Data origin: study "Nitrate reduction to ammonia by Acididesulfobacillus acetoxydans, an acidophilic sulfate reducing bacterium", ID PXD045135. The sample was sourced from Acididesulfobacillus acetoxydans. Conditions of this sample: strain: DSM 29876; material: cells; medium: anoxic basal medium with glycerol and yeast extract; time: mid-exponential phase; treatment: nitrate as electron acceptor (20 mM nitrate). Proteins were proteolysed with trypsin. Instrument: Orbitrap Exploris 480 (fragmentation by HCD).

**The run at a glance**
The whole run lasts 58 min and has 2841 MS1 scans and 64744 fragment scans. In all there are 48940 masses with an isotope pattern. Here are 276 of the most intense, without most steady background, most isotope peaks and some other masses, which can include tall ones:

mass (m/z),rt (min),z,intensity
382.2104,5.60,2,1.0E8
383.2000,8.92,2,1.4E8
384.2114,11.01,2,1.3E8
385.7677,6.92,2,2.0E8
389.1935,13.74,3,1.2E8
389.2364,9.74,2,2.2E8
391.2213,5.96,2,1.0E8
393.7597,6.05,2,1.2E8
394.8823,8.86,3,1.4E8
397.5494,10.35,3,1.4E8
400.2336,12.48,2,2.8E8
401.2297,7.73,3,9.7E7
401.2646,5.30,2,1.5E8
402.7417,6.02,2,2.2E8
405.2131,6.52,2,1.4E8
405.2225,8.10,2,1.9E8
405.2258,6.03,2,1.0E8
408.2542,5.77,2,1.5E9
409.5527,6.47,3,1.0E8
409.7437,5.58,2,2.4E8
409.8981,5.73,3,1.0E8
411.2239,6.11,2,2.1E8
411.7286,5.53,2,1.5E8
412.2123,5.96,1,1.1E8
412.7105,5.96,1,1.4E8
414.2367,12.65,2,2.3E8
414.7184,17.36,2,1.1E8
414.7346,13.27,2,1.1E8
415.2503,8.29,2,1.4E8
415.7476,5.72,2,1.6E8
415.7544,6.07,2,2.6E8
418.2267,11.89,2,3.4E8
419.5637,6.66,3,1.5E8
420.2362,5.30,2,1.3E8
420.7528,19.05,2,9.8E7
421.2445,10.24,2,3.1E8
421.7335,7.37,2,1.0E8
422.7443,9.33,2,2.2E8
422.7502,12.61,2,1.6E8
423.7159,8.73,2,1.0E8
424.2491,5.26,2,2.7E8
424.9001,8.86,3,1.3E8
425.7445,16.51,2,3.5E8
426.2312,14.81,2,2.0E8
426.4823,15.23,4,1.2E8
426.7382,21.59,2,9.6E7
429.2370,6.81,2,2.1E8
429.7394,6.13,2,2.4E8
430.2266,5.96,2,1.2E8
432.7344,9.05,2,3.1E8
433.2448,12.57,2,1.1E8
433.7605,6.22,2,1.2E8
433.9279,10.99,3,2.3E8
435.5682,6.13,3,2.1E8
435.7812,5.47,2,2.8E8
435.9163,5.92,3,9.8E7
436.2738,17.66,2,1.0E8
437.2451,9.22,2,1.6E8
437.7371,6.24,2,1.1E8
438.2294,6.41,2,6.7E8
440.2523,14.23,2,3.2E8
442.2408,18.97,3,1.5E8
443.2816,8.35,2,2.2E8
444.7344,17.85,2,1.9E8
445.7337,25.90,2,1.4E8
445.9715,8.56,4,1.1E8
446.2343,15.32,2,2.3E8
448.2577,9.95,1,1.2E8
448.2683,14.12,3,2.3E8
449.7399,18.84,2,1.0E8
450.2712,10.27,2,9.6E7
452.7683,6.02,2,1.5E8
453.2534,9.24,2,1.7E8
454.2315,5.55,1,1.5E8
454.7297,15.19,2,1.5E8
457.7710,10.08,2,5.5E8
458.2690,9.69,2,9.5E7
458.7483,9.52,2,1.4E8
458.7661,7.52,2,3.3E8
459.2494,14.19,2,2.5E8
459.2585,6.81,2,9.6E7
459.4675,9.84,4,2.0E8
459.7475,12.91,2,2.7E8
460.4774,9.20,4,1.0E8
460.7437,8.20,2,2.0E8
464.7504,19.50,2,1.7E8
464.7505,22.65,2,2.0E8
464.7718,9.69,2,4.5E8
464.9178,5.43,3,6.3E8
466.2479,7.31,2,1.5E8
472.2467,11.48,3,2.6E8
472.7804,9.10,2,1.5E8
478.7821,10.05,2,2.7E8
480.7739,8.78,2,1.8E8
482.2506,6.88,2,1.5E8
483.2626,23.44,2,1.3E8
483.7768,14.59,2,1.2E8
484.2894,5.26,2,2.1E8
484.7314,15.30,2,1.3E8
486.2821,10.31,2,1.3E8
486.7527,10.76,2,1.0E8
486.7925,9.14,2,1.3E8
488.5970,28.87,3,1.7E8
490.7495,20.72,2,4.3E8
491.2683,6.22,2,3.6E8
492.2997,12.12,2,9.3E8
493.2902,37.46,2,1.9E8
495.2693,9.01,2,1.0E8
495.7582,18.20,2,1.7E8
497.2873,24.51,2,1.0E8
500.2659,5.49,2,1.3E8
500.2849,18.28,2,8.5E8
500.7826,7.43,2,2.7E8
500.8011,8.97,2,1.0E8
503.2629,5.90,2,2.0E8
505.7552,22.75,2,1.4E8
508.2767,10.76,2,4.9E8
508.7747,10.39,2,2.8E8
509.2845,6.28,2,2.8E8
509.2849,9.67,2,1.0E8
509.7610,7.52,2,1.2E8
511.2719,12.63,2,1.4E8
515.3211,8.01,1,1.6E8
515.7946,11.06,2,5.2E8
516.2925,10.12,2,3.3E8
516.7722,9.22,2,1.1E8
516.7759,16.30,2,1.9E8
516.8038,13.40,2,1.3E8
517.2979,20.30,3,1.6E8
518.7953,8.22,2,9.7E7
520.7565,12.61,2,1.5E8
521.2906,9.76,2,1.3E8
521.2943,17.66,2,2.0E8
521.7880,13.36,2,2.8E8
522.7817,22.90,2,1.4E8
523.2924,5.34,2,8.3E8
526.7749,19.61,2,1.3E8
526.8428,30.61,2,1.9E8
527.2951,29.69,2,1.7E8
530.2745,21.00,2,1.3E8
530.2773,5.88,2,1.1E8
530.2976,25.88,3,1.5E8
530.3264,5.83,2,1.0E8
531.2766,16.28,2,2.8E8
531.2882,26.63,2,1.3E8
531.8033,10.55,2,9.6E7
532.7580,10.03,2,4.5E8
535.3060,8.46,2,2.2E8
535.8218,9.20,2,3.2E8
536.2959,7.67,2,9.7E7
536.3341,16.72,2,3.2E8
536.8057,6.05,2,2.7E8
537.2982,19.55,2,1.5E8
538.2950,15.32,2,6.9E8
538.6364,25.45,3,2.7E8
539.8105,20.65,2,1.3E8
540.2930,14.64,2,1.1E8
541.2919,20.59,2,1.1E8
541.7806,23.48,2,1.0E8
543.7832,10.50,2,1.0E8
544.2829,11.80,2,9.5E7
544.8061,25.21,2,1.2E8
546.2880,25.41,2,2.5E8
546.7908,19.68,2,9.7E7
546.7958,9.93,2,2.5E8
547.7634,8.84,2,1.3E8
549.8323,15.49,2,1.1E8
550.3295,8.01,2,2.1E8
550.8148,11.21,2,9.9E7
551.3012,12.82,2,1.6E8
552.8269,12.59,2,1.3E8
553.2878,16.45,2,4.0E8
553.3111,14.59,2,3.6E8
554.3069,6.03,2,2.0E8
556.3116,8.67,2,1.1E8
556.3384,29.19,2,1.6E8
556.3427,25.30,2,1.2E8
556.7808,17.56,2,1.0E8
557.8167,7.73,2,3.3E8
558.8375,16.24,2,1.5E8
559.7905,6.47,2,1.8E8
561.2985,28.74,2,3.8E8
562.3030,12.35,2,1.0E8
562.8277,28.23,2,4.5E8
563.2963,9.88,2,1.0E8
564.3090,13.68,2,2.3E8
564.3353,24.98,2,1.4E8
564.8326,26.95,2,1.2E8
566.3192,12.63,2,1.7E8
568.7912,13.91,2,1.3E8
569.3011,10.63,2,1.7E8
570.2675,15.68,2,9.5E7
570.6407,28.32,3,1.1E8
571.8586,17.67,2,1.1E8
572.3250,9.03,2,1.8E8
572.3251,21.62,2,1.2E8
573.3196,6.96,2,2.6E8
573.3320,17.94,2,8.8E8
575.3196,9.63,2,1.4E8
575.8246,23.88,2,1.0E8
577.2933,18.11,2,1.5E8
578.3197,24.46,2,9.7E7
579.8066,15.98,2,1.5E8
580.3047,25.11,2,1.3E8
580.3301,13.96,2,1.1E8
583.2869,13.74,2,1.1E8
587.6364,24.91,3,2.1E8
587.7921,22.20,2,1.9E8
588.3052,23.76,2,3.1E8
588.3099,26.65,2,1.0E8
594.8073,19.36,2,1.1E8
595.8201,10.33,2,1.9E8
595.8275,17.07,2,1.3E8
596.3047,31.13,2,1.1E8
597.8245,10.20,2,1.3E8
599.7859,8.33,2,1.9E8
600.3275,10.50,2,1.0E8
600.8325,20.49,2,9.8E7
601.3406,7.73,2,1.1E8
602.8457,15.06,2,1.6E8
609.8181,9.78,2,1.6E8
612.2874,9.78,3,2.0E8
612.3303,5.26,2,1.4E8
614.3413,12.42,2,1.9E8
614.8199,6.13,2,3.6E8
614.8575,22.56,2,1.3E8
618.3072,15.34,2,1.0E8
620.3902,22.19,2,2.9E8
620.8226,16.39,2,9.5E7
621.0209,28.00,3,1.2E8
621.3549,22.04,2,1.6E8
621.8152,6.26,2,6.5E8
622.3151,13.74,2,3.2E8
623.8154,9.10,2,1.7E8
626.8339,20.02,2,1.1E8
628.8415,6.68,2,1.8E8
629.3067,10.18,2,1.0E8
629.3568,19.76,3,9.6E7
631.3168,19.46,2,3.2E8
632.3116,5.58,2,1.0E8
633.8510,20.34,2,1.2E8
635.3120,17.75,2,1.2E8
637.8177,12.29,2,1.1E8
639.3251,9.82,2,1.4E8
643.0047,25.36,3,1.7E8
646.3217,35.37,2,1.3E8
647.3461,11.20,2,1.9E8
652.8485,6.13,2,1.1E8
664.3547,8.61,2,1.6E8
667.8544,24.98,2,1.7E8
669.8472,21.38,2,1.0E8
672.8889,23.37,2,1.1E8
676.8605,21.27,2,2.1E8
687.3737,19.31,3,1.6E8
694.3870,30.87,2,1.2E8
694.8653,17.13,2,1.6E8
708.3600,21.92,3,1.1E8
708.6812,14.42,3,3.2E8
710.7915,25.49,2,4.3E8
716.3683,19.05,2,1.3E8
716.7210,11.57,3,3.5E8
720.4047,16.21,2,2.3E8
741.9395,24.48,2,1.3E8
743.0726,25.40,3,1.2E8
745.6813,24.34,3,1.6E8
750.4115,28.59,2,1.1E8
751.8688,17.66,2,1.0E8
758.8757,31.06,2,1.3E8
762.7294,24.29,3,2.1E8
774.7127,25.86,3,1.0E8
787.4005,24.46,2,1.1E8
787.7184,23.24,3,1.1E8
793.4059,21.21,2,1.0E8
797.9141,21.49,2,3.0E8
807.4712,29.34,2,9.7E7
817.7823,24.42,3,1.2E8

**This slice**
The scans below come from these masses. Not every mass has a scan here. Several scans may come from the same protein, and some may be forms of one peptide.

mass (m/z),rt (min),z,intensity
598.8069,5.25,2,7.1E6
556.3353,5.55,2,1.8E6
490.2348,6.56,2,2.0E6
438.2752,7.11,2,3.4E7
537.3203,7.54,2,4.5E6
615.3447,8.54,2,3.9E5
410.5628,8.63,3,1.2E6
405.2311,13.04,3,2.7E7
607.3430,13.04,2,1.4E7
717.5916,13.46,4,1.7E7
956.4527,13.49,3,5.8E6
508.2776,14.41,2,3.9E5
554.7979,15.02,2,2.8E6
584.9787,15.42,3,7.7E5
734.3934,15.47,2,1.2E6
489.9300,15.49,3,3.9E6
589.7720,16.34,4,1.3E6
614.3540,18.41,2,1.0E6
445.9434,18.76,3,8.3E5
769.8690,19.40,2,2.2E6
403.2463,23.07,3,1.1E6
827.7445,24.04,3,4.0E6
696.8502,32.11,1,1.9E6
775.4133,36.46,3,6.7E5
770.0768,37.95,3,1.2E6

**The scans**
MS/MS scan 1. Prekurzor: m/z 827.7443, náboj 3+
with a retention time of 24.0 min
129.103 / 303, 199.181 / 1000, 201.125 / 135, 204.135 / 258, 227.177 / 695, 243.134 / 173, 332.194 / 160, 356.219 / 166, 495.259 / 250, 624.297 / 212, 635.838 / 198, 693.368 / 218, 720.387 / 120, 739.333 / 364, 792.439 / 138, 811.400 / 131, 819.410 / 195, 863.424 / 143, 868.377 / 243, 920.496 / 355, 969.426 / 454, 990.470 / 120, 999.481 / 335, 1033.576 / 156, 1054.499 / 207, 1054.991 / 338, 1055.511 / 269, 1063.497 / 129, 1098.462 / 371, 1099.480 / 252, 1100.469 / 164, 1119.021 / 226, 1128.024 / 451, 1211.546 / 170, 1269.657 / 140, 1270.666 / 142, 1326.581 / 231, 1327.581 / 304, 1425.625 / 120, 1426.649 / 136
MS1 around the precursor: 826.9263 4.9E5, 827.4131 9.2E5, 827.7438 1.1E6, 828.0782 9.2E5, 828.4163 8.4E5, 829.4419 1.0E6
Sequence: LLEQ[Deamidated]GTDGKLVDIETEDEYQGK [65%] / something else [35%]
From: YvlB/LiaX N-terminal domain-containing protein (DEACI_0703, A0A8S0WLK9), if the peptide is right
Fragment assignments:
204.135  y2
332.194  y3
495.259  y4
624.297  y5
739.333  y6
868.377  y7
969.426  y8
1098.462  y9
1211.546  y10
1326.581  y11
1425.625  y12
1063.497  y19++
1128.024  y20++
227.177  b2
356.219  b3
1270.666  b12
635.838  b12++
129.103  y1-H2O
990.470  y18-NH3++
1054.499  y19-H2O++
1054.991  y19-NH3++
1119.021  y20-H2O++
863.424  b16-NH3++
199.181  a2
243.134  int. LE
1327.581  y11 M+1

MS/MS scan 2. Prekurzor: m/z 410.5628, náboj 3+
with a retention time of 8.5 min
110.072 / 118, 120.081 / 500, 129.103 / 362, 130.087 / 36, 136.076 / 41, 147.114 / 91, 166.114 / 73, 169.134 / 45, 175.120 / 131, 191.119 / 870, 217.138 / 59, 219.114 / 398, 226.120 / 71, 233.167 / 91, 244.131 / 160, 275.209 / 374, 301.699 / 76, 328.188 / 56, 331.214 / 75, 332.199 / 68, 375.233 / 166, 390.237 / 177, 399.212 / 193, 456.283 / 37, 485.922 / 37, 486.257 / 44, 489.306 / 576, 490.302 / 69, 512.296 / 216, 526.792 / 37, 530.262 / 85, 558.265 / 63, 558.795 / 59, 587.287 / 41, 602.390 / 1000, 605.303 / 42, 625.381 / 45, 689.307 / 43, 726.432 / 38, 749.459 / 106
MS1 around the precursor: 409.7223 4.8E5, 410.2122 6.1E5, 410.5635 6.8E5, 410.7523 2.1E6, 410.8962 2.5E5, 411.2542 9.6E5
Sequence: IKDM[Oxidation]TLLSHR [90%]
From: Predicted RNA-binding protein (DEACI_1325, A0A8S0WF50)
Fragment assignments:
175.120  y1
399.212  y3
512.296  y4
625.381  y5
726.432  y6
558.795  y9++
605.303  b5
587.287  b5-H2O
110.072  immonium H

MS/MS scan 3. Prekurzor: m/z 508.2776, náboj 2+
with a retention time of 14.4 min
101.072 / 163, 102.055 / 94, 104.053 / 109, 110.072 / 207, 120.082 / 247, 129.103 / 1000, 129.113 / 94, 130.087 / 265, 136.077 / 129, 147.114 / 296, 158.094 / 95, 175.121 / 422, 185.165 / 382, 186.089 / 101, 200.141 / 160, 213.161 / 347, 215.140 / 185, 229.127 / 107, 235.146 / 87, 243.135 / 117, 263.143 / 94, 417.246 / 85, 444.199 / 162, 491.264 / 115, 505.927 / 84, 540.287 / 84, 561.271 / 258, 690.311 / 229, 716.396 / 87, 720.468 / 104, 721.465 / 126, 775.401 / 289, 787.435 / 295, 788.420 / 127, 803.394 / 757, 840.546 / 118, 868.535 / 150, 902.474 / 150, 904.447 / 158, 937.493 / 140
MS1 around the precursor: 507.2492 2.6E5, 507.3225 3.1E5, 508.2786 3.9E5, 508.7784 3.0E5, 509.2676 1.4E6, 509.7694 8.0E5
Sequence: IVLEAEEGR [99%]
From: Predicted RNA-binding protein (DEACI_1325, A0A8S0WF50)
Fragment assignments:
175.121  y1
561.271  y5
690.311  y6
803.394  y7
902.474  y8
213.161  b2
158.094  y1-NH3
185.165  a2
102.055  immonium E
129.113  immonium R

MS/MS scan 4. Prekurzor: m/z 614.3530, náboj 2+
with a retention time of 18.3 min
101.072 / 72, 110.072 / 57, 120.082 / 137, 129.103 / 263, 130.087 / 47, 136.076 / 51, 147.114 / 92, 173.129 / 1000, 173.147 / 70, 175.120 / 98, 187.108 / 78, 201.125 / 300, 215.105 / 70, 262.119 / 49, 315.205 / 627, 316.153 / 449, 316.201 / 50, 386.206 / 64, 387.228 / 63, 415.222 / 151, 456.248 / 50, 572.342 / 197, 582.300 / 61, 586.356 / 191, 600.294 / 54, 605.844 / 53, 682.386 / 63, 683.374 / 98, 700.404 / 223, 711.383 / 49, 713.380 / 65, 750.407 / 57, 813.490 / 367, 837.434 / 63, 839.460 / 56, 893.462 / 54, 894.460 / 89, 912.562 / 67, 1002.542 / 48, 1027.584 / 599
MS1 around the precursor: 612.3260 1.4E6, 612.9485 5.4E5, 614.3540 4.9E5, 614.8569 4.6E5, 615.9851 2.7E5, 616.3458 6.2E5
Sequence: TVDVIQSGIPAK [99%]
From: UPF0750 membrane protein YpjC (DEACI_2473, A0A8S0WPB3)
Fragment assignments:
147.114  y1
315.205  y3
572.342  y6
700.404  y7
813.490  y8
912.562  y9
1027.584  y10
201.125  b2
316.153  b3
415.222  b4
129.103  y1-H2O
130.087  y1-NH3
683.374  y7-NH3
173.129  a2
387.228  a4
605.844  precursor-NH3++
187.108  int. VD-CO
215.105  int. VD
386.206  int. IQSG
456.248  int. DVIQ
101.072  immonium Q

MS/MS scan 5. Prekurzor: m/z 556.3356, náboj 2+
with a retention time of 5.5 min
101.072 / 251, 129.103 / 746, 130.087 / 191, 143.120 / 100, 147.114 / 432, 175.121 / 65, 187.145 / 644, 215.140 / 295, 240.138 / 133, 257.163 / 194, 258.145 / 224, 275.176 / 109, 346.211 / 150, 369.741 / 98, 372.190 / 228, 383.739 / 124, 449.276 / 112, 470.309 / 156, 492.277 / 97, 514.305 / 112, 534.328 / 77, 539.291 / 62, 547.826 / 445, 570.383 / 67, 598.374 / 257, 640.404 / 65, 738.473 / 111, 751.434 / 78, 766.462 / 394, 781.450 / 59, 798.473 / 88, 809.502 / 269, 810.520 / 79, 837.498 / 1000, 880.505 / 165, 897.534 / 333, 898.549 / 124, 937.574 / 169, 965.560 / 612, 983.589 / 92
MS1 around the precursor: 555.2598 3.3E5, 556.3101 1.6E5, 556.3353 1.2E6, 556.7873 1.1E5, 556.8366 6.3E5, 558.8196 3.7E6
Sequence: TIVRQPAAQK [99%]
From: Uncharacterized protein (DEACI_1040, A0A8S0XVM3)
Fragment assignments:
147.114  y1
275.176  y2
346.211  y3
514.305  y5
798.473  y7
897.534  y8
449.276  y8++
215.140  b2
470.309  b4
598.374  b5
766.462  b7
383.739  b7++
837.498  b8
965.560  b9
129.103  y1-H2O
130.087  y1-NH3
257.163  y2-H2O
258.145  y2-NH3
781.450  y7-NH3
880.505  y8-NH3
187.145  a2
809.502  a8
547.826  precursor-NH3++
240.138  int. PAA
101.072  immonium Q

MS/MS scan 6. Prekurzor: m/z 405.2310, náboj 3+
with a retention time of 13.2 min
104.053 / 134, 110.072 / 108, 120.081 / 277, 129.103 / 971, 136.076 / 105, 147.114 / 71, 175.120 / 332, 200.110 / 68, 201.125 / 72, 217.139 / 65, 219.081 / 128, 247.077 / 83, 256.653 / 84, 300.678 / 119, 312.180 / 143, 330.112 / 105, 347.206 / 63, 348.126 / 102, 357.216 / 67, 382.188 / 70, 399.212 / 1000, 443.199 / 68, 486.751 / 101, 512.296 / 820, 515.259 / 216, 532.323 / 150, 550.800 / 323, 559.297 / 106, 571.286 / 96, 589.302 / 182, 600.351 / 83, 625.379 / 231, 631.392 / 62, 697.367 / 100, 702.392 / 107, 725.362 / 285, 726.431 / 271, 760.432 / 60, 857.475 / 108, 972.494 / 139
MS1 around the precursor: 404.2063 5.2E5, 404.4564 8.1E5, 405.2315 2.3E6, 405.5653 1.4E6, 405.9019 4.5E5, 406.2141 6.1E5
Compared with scan 2, the neutral mass is about 16.00 Da lighter. Recurring here: that scan's y1, y3, y4, y5 and y6. Moved by the same mass, divided by the ion's charge: that scan's b5 to 589.302, y9++ to 550.800.
Sequence: IKDMTLLSHR [99%]
From: Predicted RNA-binding protein (DEACI_1325, A0A8S0WF50)
Fragment assignments:
175.120  y1
312.180  y2
399.212  y3
200.110  y3++
512.296  y4
256.653  y4++
625.379  y5
726.431  y6
857.475  y7
972.494  y8
486.751  y8++
550.800  y9++
357.216  b3
589.302  b5
702.392  b6
382.188  y3-NH3
571.286  b5-H2O
201.125  int. LS
219.081  int. DM-CO
247.077  int. DM
330.112  int. DMT-H2O
348.126  int. DMT
104.053  immonium M
110.072  immonium H

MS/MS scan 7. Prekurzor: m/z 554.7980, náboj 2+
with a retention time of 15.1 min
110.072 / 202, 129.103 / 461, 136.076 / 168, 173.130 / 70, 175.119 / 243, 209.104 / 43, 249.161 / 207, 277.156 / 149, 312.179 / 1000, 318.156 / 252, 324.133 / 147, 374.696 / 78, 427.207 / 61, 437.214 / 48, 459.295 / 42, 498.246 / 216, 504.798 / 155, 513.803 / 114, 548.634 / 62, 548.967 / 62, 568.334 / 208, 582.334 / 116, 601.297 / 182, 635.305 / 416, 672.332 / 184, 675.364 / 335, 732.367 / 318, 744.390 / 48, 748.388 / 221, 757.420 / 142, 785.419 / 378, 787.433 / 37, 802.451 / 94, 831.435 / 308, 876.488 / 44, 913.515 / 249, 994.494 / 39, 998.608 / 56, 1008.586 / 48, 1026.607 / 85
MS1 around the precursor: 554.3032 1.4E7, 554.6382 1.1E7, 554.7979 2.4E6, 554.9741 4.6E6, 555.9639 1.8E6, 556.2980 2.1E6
Sequence: LYVGGQDVTR via the M+1 peak [80%] / something else [20%]
From: Glycosyl transferase group 1 (DEACI_2091, A0A8S0Y0H3), if the peptide is right
Fragment assignments:
175.119  y1
732.367  y7
831.435  y8
994.494  y9
277.156  b2
601.297  b6-NH3
249.161  a2
136.076  immonium Y

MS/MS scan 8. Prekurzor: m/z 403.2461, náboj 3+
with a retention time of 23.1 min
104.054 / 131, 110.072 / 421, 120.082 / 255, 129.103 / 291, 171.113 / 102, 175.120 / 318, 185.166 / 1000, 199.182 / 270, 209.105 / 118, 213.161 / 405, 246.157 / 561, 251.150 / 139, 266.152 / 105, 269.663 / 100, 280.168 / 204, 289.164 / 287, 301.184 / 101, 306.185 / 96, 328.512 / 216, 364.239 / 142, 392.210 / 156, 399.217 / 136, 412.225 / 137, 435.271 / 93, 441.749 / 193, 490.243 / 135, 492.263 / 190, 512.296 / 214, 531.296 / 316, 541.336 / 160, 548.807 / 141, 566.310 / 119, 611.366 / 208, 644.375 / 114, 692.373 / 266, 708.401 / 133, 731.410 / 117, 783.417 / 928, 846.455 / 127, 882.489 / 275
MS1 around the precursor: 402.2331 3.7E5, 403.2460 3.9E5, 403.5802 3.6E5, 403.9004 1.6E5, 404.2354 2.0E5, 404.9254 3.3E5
Sequence: VIIVGDVLHSR [99%]
From: Aspartate carbamoyltransferase (pyrB, A0A8S0W9S8)
Fragment assignments:
175.120  y1
399.217  y3
512.296  y4
611.366  y5
306.185  y5++
783.417  y7
392.210  y7++
882.489  y8
441.749  y8++
213.161  b2
185.166  a2
251.150  int. LH
110.072  immonium H

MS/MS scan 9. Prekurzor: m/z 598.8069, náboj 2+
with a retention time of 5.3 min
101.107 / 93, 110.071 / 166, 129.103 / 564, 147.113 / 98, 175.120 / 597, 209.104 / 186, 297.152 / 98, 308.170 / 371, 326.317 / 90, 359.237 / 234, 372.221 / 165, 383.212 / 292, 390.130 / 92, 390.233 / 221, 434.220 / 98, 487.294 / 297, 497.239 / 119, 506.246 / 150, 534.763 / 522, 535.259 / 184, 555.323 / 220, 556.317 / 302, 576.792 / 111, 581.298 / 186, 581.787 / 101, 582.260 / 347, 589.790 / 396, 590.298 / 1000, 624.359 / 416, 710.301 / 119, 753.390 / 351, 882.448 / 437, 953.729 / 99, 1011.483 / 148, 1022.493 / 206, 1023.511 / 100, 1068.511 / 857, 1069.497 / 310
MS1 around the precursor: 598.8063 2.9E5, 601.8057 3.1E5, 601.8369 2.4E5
Sequence: KGEEEHQALR [99%]
From: Polyhydroxyalkanoate synthesis regulator (DEACI_0844, A0A8S0WEJ7)
Fragment assignments:
175.120  y1
359.237  y3
487.294  y4
624.359  y5
753.390  y6
882.448  y7
1011.483  y8
506.246  y8++
1068.511  y9
534.763  y9++
710.301  b6
1022.493  b9
497.239  y8-H2O++
297.152  b3-H2O
101.107  a1
589.790  precursor-H2O++
590.298  precursor-NH3++
110.071  immonium H

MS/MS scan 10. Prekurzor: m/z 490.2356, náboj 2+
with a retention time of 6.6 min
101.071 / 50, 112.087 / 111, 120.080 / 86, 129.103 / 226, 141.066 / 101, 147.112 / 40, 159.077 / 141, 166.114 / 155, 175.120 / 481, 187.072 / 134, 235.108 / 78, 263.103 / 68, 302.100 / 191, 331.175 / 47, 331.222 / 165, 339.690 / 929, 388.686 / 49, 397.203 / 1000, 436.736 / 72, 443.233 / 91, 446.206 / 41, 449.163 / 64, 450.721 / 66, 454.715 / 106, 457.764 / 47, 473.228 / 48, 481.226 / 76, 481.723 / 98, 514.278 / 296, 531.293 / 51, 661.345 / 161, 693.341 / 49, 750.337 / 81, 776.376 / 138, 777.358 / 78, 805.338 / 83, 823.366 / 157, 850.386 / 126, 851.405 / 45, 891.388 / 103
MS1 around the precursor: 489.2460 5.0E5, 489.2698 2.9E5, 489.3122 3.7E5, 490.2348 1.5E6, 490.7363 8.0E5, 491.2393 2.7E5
Sequence: ADDFAERR [99%]
From: Cobalamin (Vitamin B12)-dependent enzyme, catalytic (DEACI_0849, A0A8S0XVB9)
Fragment assignments:
175.120  y1
331.222  y2
531.293  y4
339.690  y5++
397.203  y6++
454.715  y7++
187.072  b2
302.100  b3
449.163  b4
805.338  b7
443.233  y3-NH3
514.278  y4-NH3
661.345  y5-NH3
331.175  y5-NH3++
776.376  y6-NH3
388.686  y6-NH3++
891.388  y7-NH3
446.206  y7-NH3++
159.077  a2
777.358  a7
481.226  precursor-H2O++
481.723  precursor-NH3++
235.108  int. DF-CO
263.103  int. DF
112.087  immonium R-NH3
120.080  immonium F

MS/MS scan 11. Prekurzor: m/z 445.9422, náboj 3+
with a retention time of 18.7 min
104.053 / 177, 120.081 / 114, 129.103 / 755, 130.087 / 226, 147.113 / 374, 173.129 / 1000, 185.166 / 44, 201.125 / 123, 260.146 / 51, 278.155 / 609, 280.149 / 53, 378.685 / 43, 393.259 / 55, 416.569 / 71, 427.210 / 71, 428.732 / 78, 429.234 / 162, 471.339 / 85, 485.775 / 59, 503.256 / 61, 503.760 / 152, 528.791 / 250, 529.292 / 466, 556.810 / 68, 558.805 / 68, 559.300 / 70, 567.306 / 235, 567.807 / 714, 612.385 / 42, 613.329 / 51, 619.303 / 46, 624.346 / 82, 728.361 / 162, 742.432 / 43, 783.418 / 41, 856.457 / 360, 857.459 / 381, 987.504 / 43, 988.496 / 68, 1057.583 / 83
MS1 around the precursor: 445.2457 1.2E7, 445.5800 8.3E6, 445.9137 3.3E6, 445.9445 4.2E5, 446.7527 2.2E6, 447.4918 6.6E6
Sequence: unknown

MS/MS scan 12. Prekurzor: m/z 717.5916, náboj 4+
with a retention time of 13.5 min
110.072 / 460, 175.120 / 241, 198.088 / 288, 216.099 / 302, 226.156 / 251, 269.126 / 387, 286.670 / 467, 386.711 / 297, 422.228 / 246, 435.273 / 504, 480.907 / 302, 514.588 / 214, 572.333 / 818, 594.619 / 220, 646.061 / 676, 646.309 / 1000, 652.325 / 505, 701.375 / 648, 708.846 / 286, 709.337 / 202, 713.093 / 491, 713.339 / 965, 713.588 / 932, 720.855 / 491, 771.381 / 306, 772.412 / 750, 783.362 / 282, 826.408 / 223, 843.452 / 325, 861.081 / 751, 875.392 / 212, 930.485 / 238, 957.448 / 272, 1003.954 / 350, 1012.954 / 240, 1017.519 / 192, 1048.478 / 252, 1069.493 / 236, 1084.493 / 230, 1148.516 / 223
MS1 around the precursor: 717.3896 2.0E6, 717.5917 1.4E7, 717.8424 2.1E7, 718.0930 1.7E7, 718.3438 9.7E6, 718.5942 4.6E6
Sequence: AGSAPKDQAQDQETHGGATSSAAEHFLR [99%]
From: YvlB/LiaX N-terminal domain-containing protein (DEACI_0703, A0A8S0WLK9)
Fragment assignments:
175.120  y1
435.273  y3
572.333  y4
286.670  y4++
701.375  y5
772.412  y6
386.711  y6++
843.452  y7
422.228  y7++
930.485  y8
1017.519  y9
652.325  y13++
720.855  y14++
480.907  y14+++
771.381  y15++
514.588  y15+++
957.448  y18++
861.081  y24+++
216.099  b3
826.408  b9
1069.493  b11
875.392  b18++
1012.954  b21++
1048.478  b22++
1148.516  b24++
198.088  b3-H2O
269.126  b4-H2O
1003.954  b21-H2O++
713.093  precursor-H2O++++
713.339  precursor-NH3++++
226.156  int. PK
110.072  immonium H
713.588  precursor-NH3++++ M+1

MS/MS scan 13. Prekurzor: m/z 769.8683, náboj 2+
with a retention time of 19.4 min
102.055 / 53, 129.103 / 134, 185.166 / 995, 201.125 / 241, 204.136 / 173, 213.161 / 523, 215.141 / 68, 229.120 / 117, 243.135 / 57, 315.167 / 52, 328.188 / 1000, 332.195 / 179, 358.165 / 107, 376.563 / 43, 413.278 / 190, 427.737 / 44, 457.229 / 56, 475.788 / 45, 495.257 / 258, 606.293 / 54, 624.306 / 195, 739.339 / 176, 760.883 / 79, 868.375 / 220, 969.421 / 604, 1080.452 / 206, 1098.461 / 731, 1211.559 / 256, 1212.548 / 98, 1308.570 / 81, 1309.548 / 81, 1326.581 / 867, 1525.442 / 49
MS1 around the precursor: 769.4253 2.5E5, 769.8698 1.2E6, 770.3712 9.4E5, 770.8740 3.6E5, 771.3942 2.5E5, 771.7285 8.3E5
Sequence: LVDIETEDEYQGK [99%]
From: YvlB/LiaX N-terminal domain-containing protein (DEACI_0703, A0A8S0WLK9)
Fragment assignments:
204.136  y2
332.195  y3
495.257  y4
624.306  y5
739.339  y6
868.375  y7
969.421  y8
1098.461  y9
1211.559  y10
1326.581  y11
213.161  b2
328.188  b3
129.103  y1-H2O
315.167  y3-NH3
606.293  y5-H2O
1080.452  y9-H2O
1308.570  y11-H2O
1309.548  y11-NH3
185.166  a2
201.125  int. DI-CO
215.141  int. IE-CO
229.120  int. DI
243.135  int. IE
358.165  int. DIE
457.229  int. VDIE
102.055  immonium E

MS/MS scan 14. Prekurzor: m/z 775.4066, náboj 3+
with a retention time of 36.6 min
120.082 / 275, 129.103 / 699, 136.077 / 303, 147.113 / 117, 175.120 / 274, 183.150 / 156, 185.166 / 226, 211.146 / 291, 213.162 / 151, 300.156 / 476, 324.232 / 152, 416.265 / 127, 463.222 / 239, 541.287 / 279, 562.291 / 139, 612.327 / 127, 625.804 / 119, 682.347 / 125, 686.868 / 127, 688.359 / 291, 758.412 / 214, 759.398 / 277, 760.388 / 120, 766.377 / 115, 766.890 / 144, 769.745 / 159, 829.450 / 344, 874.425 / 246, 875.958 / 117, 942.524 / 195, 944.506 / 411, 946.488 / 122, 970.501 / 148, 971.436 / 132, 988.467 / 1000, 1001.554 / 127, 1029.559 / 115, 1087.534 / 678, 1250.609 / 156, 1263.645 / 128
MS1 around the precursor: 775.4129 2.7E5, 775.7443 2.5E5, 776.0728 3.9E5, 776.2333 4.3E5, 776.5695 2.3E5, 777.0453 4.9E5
Sequence: M[Oxidation]KENQLTLSFSSLAENVGIAR [90%]
From: Anti-sigma F factor (spoIIAB, A0A8S0Y3H9)
Fragment assignments:
175.120  y1
416.265  y4
758.412  y7
829.450  y8
942.524  y9
1029.559  y10
1263.645  y12
120.082  immonium F

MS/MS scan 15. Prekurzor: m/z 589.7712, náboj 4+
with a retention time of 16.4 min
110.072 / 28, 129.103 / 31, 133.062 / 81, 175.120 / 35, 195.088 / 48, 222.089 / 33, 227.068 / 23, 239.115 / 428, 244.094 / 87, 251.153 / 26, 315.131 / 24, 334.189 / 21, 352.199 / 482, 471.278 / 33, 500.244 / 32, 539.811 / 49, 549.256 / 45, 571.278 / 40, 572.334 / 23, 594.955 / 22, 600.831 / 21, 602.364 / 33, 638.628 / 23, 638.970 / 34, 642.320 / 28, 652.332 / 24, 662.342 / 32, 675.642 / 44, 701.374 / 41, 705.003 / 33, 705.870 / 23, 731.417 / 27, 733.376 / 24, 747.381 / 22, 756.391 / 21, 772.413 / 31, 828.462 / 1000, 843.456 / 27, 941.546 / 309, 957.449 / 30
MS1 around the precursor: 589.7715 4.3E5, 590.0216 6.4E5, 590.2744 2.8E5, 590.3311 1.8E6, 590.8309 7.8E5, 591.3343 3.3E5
Relative to scan 12, this peptide measures about 511.28 Da lighter. The peaks in common include that scan's y1, y4, y5, y6, y7, y13++ and y18++. Shifted by that mass: that scan's b9 to 315.131 (b3 here).
Sequence: DQAQDQETHGGATSSAAEHFLR [90%]
From: YvlB/LiaX N-terminal domain-containing protein (DEACI_0703, A0A8S0WLK9)
Fragment assignments:
175.120  y1
572.334  y4
701.374  y5
772.413  y6
843.456  y7
652.332  y13++
957.449  y18++
638.628  y18+++
705.003  y20+++
244.094  b2
315.131  b3
227.068  b2-NH3
110.072  immonium H
Looks chimeric with: THLPEGVLTGR [z=2] - b2 239.115, b3 352.199, y6 602.364, y8 828.462, y9 941.546

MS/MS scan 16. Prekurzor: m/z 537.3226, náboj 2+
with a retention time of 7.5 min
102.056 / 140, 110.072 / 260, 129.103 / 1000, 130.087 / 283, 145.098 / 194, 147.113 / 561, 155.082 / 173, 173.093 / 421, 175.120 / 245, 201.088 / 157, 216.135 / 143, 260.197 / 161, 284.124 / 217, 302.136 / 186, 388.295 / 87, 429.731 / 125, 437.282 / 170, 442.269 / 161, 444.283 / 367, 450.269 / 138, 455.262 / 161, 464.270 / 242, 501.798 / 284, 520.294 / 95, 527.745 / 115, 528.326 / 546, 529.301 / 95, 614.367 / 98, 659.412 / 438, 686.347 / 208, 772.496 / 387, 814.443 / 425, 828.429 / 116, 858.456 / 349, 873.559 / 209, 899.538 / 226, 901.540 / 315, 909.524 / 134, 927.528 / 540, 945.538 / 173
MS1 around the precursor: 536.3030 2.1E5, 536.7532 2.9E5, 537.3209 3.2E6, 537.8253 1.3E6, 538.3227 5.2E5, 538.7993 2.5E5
Sequence: AETLRDKLK [99%]
From: Glycosyl transferase group 1 (DEACI_2091, A0A8S0Y0H3)
Fragment assignments:
147.113  y1
260.197  y2
388.295  y3
659.412  y5
772.496  y6
873.559  y7
437.282  y7++
501.798  y8++
201.088  b2
302.136  b3
686.347  b6
814.443  b7
927.528  b8
464.270  b8++
129.103  y1-H2O
130.087  y1-NH3
284.124  b3-H2O
909.524  b8-H2O
455.262  b8-H2O++
173.093  a2
899.538  a8
102.056  immonium E

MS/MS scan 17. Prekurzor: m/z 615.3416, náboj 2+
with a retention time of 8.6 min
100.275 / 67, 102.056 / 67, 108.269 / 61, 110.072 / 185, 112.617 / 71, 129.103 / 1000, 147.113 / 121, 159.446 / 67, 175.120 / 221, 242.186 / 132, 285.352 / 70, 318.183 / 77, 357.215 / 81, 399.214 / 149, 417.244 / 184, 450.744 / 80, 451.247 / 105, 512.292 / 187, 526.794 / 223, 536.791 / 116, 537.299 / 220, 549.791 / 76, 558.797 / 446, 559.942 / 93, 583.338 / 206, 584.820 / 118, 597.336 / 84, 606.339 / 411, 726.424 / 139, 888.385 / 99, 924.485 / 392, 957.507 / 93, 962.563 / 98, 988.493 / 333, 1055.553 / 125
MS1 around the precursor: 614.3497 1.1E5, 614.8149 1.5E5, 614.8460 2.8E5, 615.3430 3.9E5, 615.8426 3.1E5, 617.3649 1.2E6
The same neutral mass as scan 2, at another charge and at about the same time. The peaks in common include that scan's y1, y3, y4, y6 and y9++.
Sequence: IKDM[Oxidation]TLLSHR [99%]
From: Predicted RNA-binding protein (DEACI_1325, A0A8S0WF50)
Fragment assignments:
175.120  y1
399.214  y3
512.292  y4
726.424  y6
988.493  y8
558.797  y9++
242.186  b2
357.215  b3
1055.553  b9
526.794  y9-CH4SO++
549.791  y9-H2O++
450.744  b8-H2O++
451.247  b8-NH3++
583.338  precursor-CH4SO++
606.339  precursor-H2O++
110.072  immonium H

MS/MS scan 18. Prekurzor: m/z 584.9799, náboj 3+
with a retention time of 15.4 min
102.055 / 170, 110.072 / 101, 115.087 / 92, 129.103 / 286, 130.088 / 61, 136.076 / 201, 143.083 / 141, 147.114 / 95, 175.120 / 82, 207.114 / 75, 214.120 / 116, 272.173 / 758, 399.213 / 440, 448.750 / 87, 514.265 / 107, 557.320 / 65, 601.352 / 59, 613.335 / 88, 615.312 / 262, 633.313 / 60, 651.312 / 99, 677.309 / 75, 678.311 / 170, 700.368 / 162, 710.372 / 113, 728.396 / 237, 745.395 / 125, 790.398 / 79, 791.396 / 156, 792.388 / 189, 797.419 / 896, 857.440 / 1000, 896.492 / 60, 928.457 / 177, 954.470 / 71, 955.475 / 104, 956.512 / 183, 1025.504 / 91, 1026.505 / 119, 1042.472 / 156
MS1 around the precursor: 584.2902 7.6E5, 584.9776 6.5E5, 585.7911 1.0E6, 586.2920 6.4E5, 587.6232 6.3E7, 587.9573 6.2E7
Sequence: ERLSELEVPSHETVK [99%]
From: Polyhydroxyalkanoate synthesis regulator (DEACI_0844, A0A8S0WEJ7)
Fragment assignments:
147.114  y1
613.335  y5
700.368  y6
797.419  y7
399.213  y7++
896.492  y8
448.750  y8++
615.312  b5
728.396  b6
857.440  b7
956.512  b8
129.103  y1-H2O
130.088  y1-NH3
102.055  a1
651.312  int. PSHETV
110.072  immonium H

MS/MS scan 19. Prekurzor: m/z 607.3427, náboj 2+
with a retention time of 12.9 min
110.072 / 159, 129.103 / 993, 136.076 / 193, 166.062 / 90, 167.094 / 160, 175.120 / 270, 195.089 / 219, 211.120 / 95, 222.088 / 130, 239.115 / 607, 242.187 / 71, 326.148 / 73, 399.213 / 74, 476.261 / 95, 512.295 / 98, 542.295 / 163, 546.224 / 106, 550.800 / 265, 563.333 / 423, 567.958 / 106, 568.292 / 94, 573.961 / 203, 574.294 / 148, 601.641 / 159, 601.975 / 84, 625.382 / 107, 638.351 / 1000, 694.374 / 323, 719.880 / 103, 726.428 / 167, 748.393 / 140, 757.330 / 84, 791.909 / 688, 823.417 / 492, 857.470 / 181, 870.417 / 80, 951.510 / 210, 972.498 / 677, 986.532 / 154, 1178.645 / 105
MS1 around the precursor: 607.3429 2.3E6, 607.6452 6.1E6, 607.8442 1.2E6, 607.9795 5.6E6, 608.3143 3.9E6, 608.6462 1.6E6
Same neutral mass as scan 6, in a different charge state and at about the same time. Recurring here: that scan's y1, y3, y4, y5, y6, y7, y8 and y9++.
Sequence: IKDMTLLSHR [99%]
From: Predicted RNA-binding protein (DEACI_1325, A0A8S0WF50)
Fragment assignments:
175.120  y1
399.213  y3
512.295  y4
625.382  y5
726.428  y6
857.470  y7
972.498  y8
550.800  y9++
242.187  b2
110.072  immonium H
Looks chimeric with: THSGYPGGLKEMPYKR [z=3] - b2 239.115, b3 326.148, y4 563.333, y5 694.374, b8 757.330, y6 823.417, b9 870.417, y7 951.510, y10 1178.645

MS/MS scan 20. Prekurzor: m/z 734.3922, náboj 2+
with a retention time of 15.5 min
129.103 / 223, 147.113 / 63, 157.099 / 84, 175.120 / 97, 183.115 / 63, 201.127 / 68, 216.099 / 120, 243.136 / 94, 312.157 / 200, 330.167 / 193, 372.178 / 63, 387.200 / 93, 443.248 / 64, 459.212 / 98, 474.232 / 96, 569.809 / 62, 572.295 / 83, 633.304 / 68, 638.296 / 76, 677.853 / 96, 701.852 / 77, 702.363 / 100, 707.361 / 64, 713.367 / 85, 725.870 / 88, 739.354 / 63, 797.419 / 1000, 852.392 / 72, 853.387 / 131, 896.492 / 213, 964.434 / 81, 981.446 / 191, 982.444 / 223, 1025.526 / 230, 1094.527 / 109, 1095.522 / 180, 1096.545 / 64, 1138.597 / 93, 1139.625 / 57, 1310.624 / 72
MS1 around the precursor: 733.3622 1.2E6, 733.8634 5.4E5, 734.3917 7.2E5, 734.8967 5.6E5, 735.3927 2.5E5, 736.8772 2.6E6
Compared with scan 18, the neutral mass is about 285.15 Da lighter. Recurring here: that scan's y1, y7 and y8. Shifted by that mass: that scan's b5 to 330.167 (b3 here), b6 to 443.248 (b4 here), b7 to 572.295 (b5 here).
Sequence: LSELEVPSHETVK [99%]
From: Polyhydroxyalkanoate synthesis regulator (DEACI_0844, A0A8S0WEJ7)
Fragment assignments:
147.113  y1
797.419  y7
896.492  y8
1025.526  y9
1138.597  y10
569.809  y10++
677.853  y12++
201.127  b2
330.167  b3
443.248  b4
572.295  b5
129.103  y1-H2O
183.115  b2-H2O
312.157  b3-H2O
725.870  precursor-NH3++
243.136  int. EL
372.178  int. ELE
459.212  int. SELE

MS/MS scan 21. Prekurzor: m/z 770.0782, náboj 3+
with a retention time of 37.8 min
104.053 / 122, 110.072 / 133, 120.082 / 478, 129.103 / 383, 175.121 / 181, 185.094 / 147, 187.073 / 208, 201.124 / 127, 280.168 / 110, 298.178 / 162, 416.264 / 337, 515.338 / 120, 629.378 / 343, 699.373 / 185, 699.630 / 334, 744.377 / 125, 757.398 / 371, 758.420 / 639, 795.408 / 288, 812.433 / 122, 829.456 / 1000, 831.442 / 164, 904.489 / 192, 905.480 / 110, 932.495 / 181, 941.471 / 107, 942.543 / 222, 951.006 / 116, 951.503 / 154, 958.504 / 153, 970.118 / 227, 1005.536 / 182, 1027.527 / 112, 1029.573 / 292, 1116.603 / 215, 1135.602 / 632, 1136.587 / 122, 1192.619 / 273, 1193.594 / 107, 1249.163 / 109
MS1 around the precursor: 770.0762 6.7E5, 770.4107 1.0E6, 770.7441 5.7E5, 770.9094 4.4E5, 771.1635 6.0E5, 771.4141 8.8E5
Relative to scan 14, this peptide measures about 15.99 Da lighter. The peaks in common include scan 14's y1, y4, y7, y8, y9 and y10.
Sequence: MKENQLTLSFSSLAENVGIAR [98%]
From: Anti-sigma F factor (spoIIAB, A0A8S0Y3H9)
Fragment assignments:
175.121  y1
416.264  y4
515.338  y5
629.378  y6
758.420  y7
829.456  y8
942.543  y9
1029.573  y10
1116.603  y11
744.377  b6
958.504  b8
1192.619  b10
812.433  y8-NH3
951.503  y18-H2O++
941.471  b8-NH3
1027.527  b9-H2O
201.124  int. LS
104.053  immonium M
120.082  immonium F

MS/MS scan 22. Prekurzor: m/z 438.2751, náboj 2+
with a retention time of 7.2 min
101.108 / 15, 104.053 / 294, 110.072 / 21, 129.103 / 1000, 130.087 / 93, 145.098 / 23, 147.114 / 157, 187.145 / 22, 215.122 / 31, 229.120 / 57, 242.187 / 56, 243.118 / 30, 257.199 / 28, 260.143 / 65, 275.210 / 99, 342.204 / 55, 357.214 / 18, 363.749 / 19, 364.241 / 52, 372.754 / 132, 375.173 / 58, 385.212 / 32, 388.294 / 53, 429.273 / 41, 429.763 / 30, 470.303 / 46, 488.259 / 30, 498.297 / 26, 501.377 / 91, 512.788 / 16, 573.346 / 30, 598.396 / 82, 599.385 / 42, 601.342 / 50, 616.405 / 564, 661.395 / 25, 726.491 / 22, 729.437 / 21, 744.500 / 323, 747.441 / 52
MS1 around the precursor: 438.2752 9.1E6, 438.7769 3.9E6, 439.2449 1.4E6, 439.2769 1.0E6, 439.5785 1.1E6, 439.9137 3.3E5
Sequence: MKDLLKK [99%]
From: Polyhydroxyalkanoate synthesis regulator (DEACI_0844, A0A8S0WEJ7)
Fragment assignments:
147.114  y1
275.210  y2
388.294  y3
501.377  y4
616.405  y5
744.500  y6
372.754  y6++
260.143  b2
375.173  b3
488.259  b4
601.342  b5
729.437  b6
129.103  y1-H2O
130.087  y1-NH3
257.199  y2-H2O
598.396  y5-H2O
599.385  y5-NH3
726.491  y6-H2O
363.749  y6-H2O++
364.241  y6-NH3++
243.118  b2-NH3
573.346  a5
429.273  precursor-H2O++
429.763  precursor-NH3++
229.120  int. DL
242.187  int. LK
342.204  int. DLL
357.214  int. KDL
470.303  int. KDLL
101.108  immonium K
104.053  immonium M

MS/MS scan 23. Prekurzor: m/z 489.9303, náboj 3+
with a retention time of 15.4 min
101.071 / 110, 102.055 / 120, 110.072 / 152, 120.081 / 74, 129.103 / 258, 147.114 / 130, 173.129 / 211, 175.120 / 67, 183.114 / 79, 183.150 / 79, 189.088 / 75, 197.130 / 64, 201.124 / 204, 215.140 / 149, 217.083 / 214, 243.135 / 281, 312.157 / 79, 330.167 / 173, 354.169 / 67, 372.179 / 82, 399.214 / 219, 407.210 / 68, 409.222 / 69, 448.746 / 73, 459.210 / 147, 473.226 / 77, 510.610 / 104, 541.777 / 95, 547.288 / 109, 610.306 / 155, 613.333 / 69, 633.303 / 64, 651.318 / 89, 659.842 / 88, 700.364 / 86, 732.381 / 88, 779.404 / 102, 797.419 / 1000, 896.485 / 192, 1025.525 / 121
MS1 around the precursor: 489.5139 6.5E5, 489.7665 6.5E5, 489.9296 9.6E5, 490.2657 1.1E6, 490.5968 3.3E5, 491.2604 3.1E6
Same neutral mass as scan 20, in a different charge state and at about the same time. The peaks in common include that scan's b2, b3, y1, y7, y8 and y9.
Sequence: LSELEVPSHETVK [99%]
From: Polyhydroxyalkanoate synthesis regulator (DEACI_0844, A0A8S0WEJ7)
Fragment assignments:
147.114  y1
613.333  y5
700.364  y6
797.419  y7
399.214  y7++
896.485  y8
448.746  y8++
1025.525  y9
201.124  b2
330.167  b3
129.103  y1-H2O
779.404  y7-H2O
183.114  b2-H2O
312.157  b3-H2O
173.129  a2
189.088  int. SE-CO
197.130  int. VP
215.140  int. EL-CO
217.083  int. SE
243.135  int. EL
354.169  int. ELE-H2O
372.179  int. ELE
459.210  int. SELE
102.055  immonium E
110.072  immonium H

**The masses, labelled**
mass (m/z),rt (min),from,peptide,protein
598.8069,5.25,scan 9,KGEEEHQALR,Polyhydroxyalkanoate synthesis regulator (A0A8S0WEJ7)
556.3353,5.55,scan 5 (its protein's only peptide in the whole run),TIVRQPAAQK,Uncharacterized protein (A0A8S0XVM3) (rests on one peptide)
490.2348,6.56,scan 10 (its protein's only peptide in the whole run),ADDFAERR,"Cobalamin (Vitamin B12)-dependent enzyme, catalytic (A0A8S0XVB9) (rests on one peptide)"
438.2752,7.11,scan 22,MKDLLKK,Polyhydroxyalkanoate synthesis regulator (A0A8S0WEJ7)
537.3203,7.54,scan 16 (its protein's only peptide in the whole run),AETLRDKLK,Glycosyl transferase group 1 (A0A8S0Y0H3) (rests on one peptide)
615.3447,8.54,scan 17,IKDM[Oxidation]TLLSHR,Predicted RNA-binding protein (A0A8S0WF50)
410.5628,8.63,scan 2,IKDM[Oxidation]TLLSHR,Predicted RNA-binding protein (A0A8S0WF50)
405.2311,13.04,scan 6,IKDMTLLSHR,Predicted RNA-binding protein (A0A8S0WF50)
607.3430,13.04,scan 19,IKDMTLLSHR,Predicted RNA-binding protein (A0A8S0WF50)
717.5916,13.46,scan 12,AGSAPKDQAQDQETHGGATSSAAEHFLR,YvlB/LiaX N-terminal domain-containing protein (A0A8S0WLK9)
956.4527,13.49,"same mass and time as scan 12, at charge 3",AGSAPKDQAQDQETHGGATSSAAEHFLR,YvlB/LiaX N-terminal domain-containing protein (A0A8S0WLK9)
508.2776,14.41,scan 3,IVLEAEEGR,Predicted RNA-binding protein (A0A8S0WF50)
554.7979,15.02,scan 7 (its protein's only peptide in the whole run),LYVGGQDVTR via the M+1 peak (uncertain),"Glycosyl transferase group 1 (A0A8S0Y0H3), if the peptide is right (rests on one peptide)"
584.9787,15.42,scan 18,ERLSELEVPSHETVK,Polyhydroxyalkanoate synthesis regulator (A0A8S0WEJ7)
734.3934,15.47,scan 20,LSELEVPSHETVK,Polyhydroxyalkanoate synthesis regulator (A0A8S0WEJ7)
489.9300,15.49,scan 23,LSELEVPSHETVK,Polyhydroxyalkanoate synthesis regulator (A0A8S0WEJ7)
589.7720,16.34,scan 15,DQAQDQETHGGATSSAAEHFLR,YvlB/LiaX N-terminal domain-containing protein (A0A8S0WLK9)
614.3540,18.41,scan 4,TVDVIQSGIPAK,UPF0750 membrane protein YpjC (A0A8S0WPB3)
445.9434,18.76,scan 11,unassigned,-
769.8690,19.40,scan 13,LVDIETEDEYQGK,YvlB/LiaX N-terminal domain-containing protein (A0A8S0WLK9)
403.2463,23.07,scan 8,VIIVGDVLHSR,pyrB
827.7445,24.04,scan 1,LLEQ[Deamidated]GTDGKLVDIETEDEYQGK (uncertain),"YvlB/LiaX N-terminal domain-containing protein (A0A8S0WLK9), if the peptide is right"
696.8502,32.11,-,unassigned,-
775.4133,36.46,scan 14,M[Oxidation]KENQLTLSFSSLAENVGIAR,spoIIAB
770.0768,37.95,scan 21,MKENQLTLSFSSLAENVGIAR,spoIIAB

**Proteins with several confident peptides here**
- Scans 2, 3, 6, 17 and 19: 2 peptides of Predicted RNA-binding protein (DEACI_1325, A0A8S0WF50). These scans cover residues 47-65 of its 86 residues.
- Scans 9, 18, 20, 22 and 23: 4 peptides of Polyhydroxyalkanoate synthesis regulator (DEACI_0844, A0A8S0WEJ7). These scans cover residues 1-7, 51-60 and 73-87 of its 107 residues.
- Scans 12, 13 and 15: 3 peptides of YvlB/LiaX N-terminal domain-containing protein (DEACI_0703, A0A8S0WLK9). These scans cover residues 46-73 and 142-154 of its 162 residues. Scan 1 may belong here too.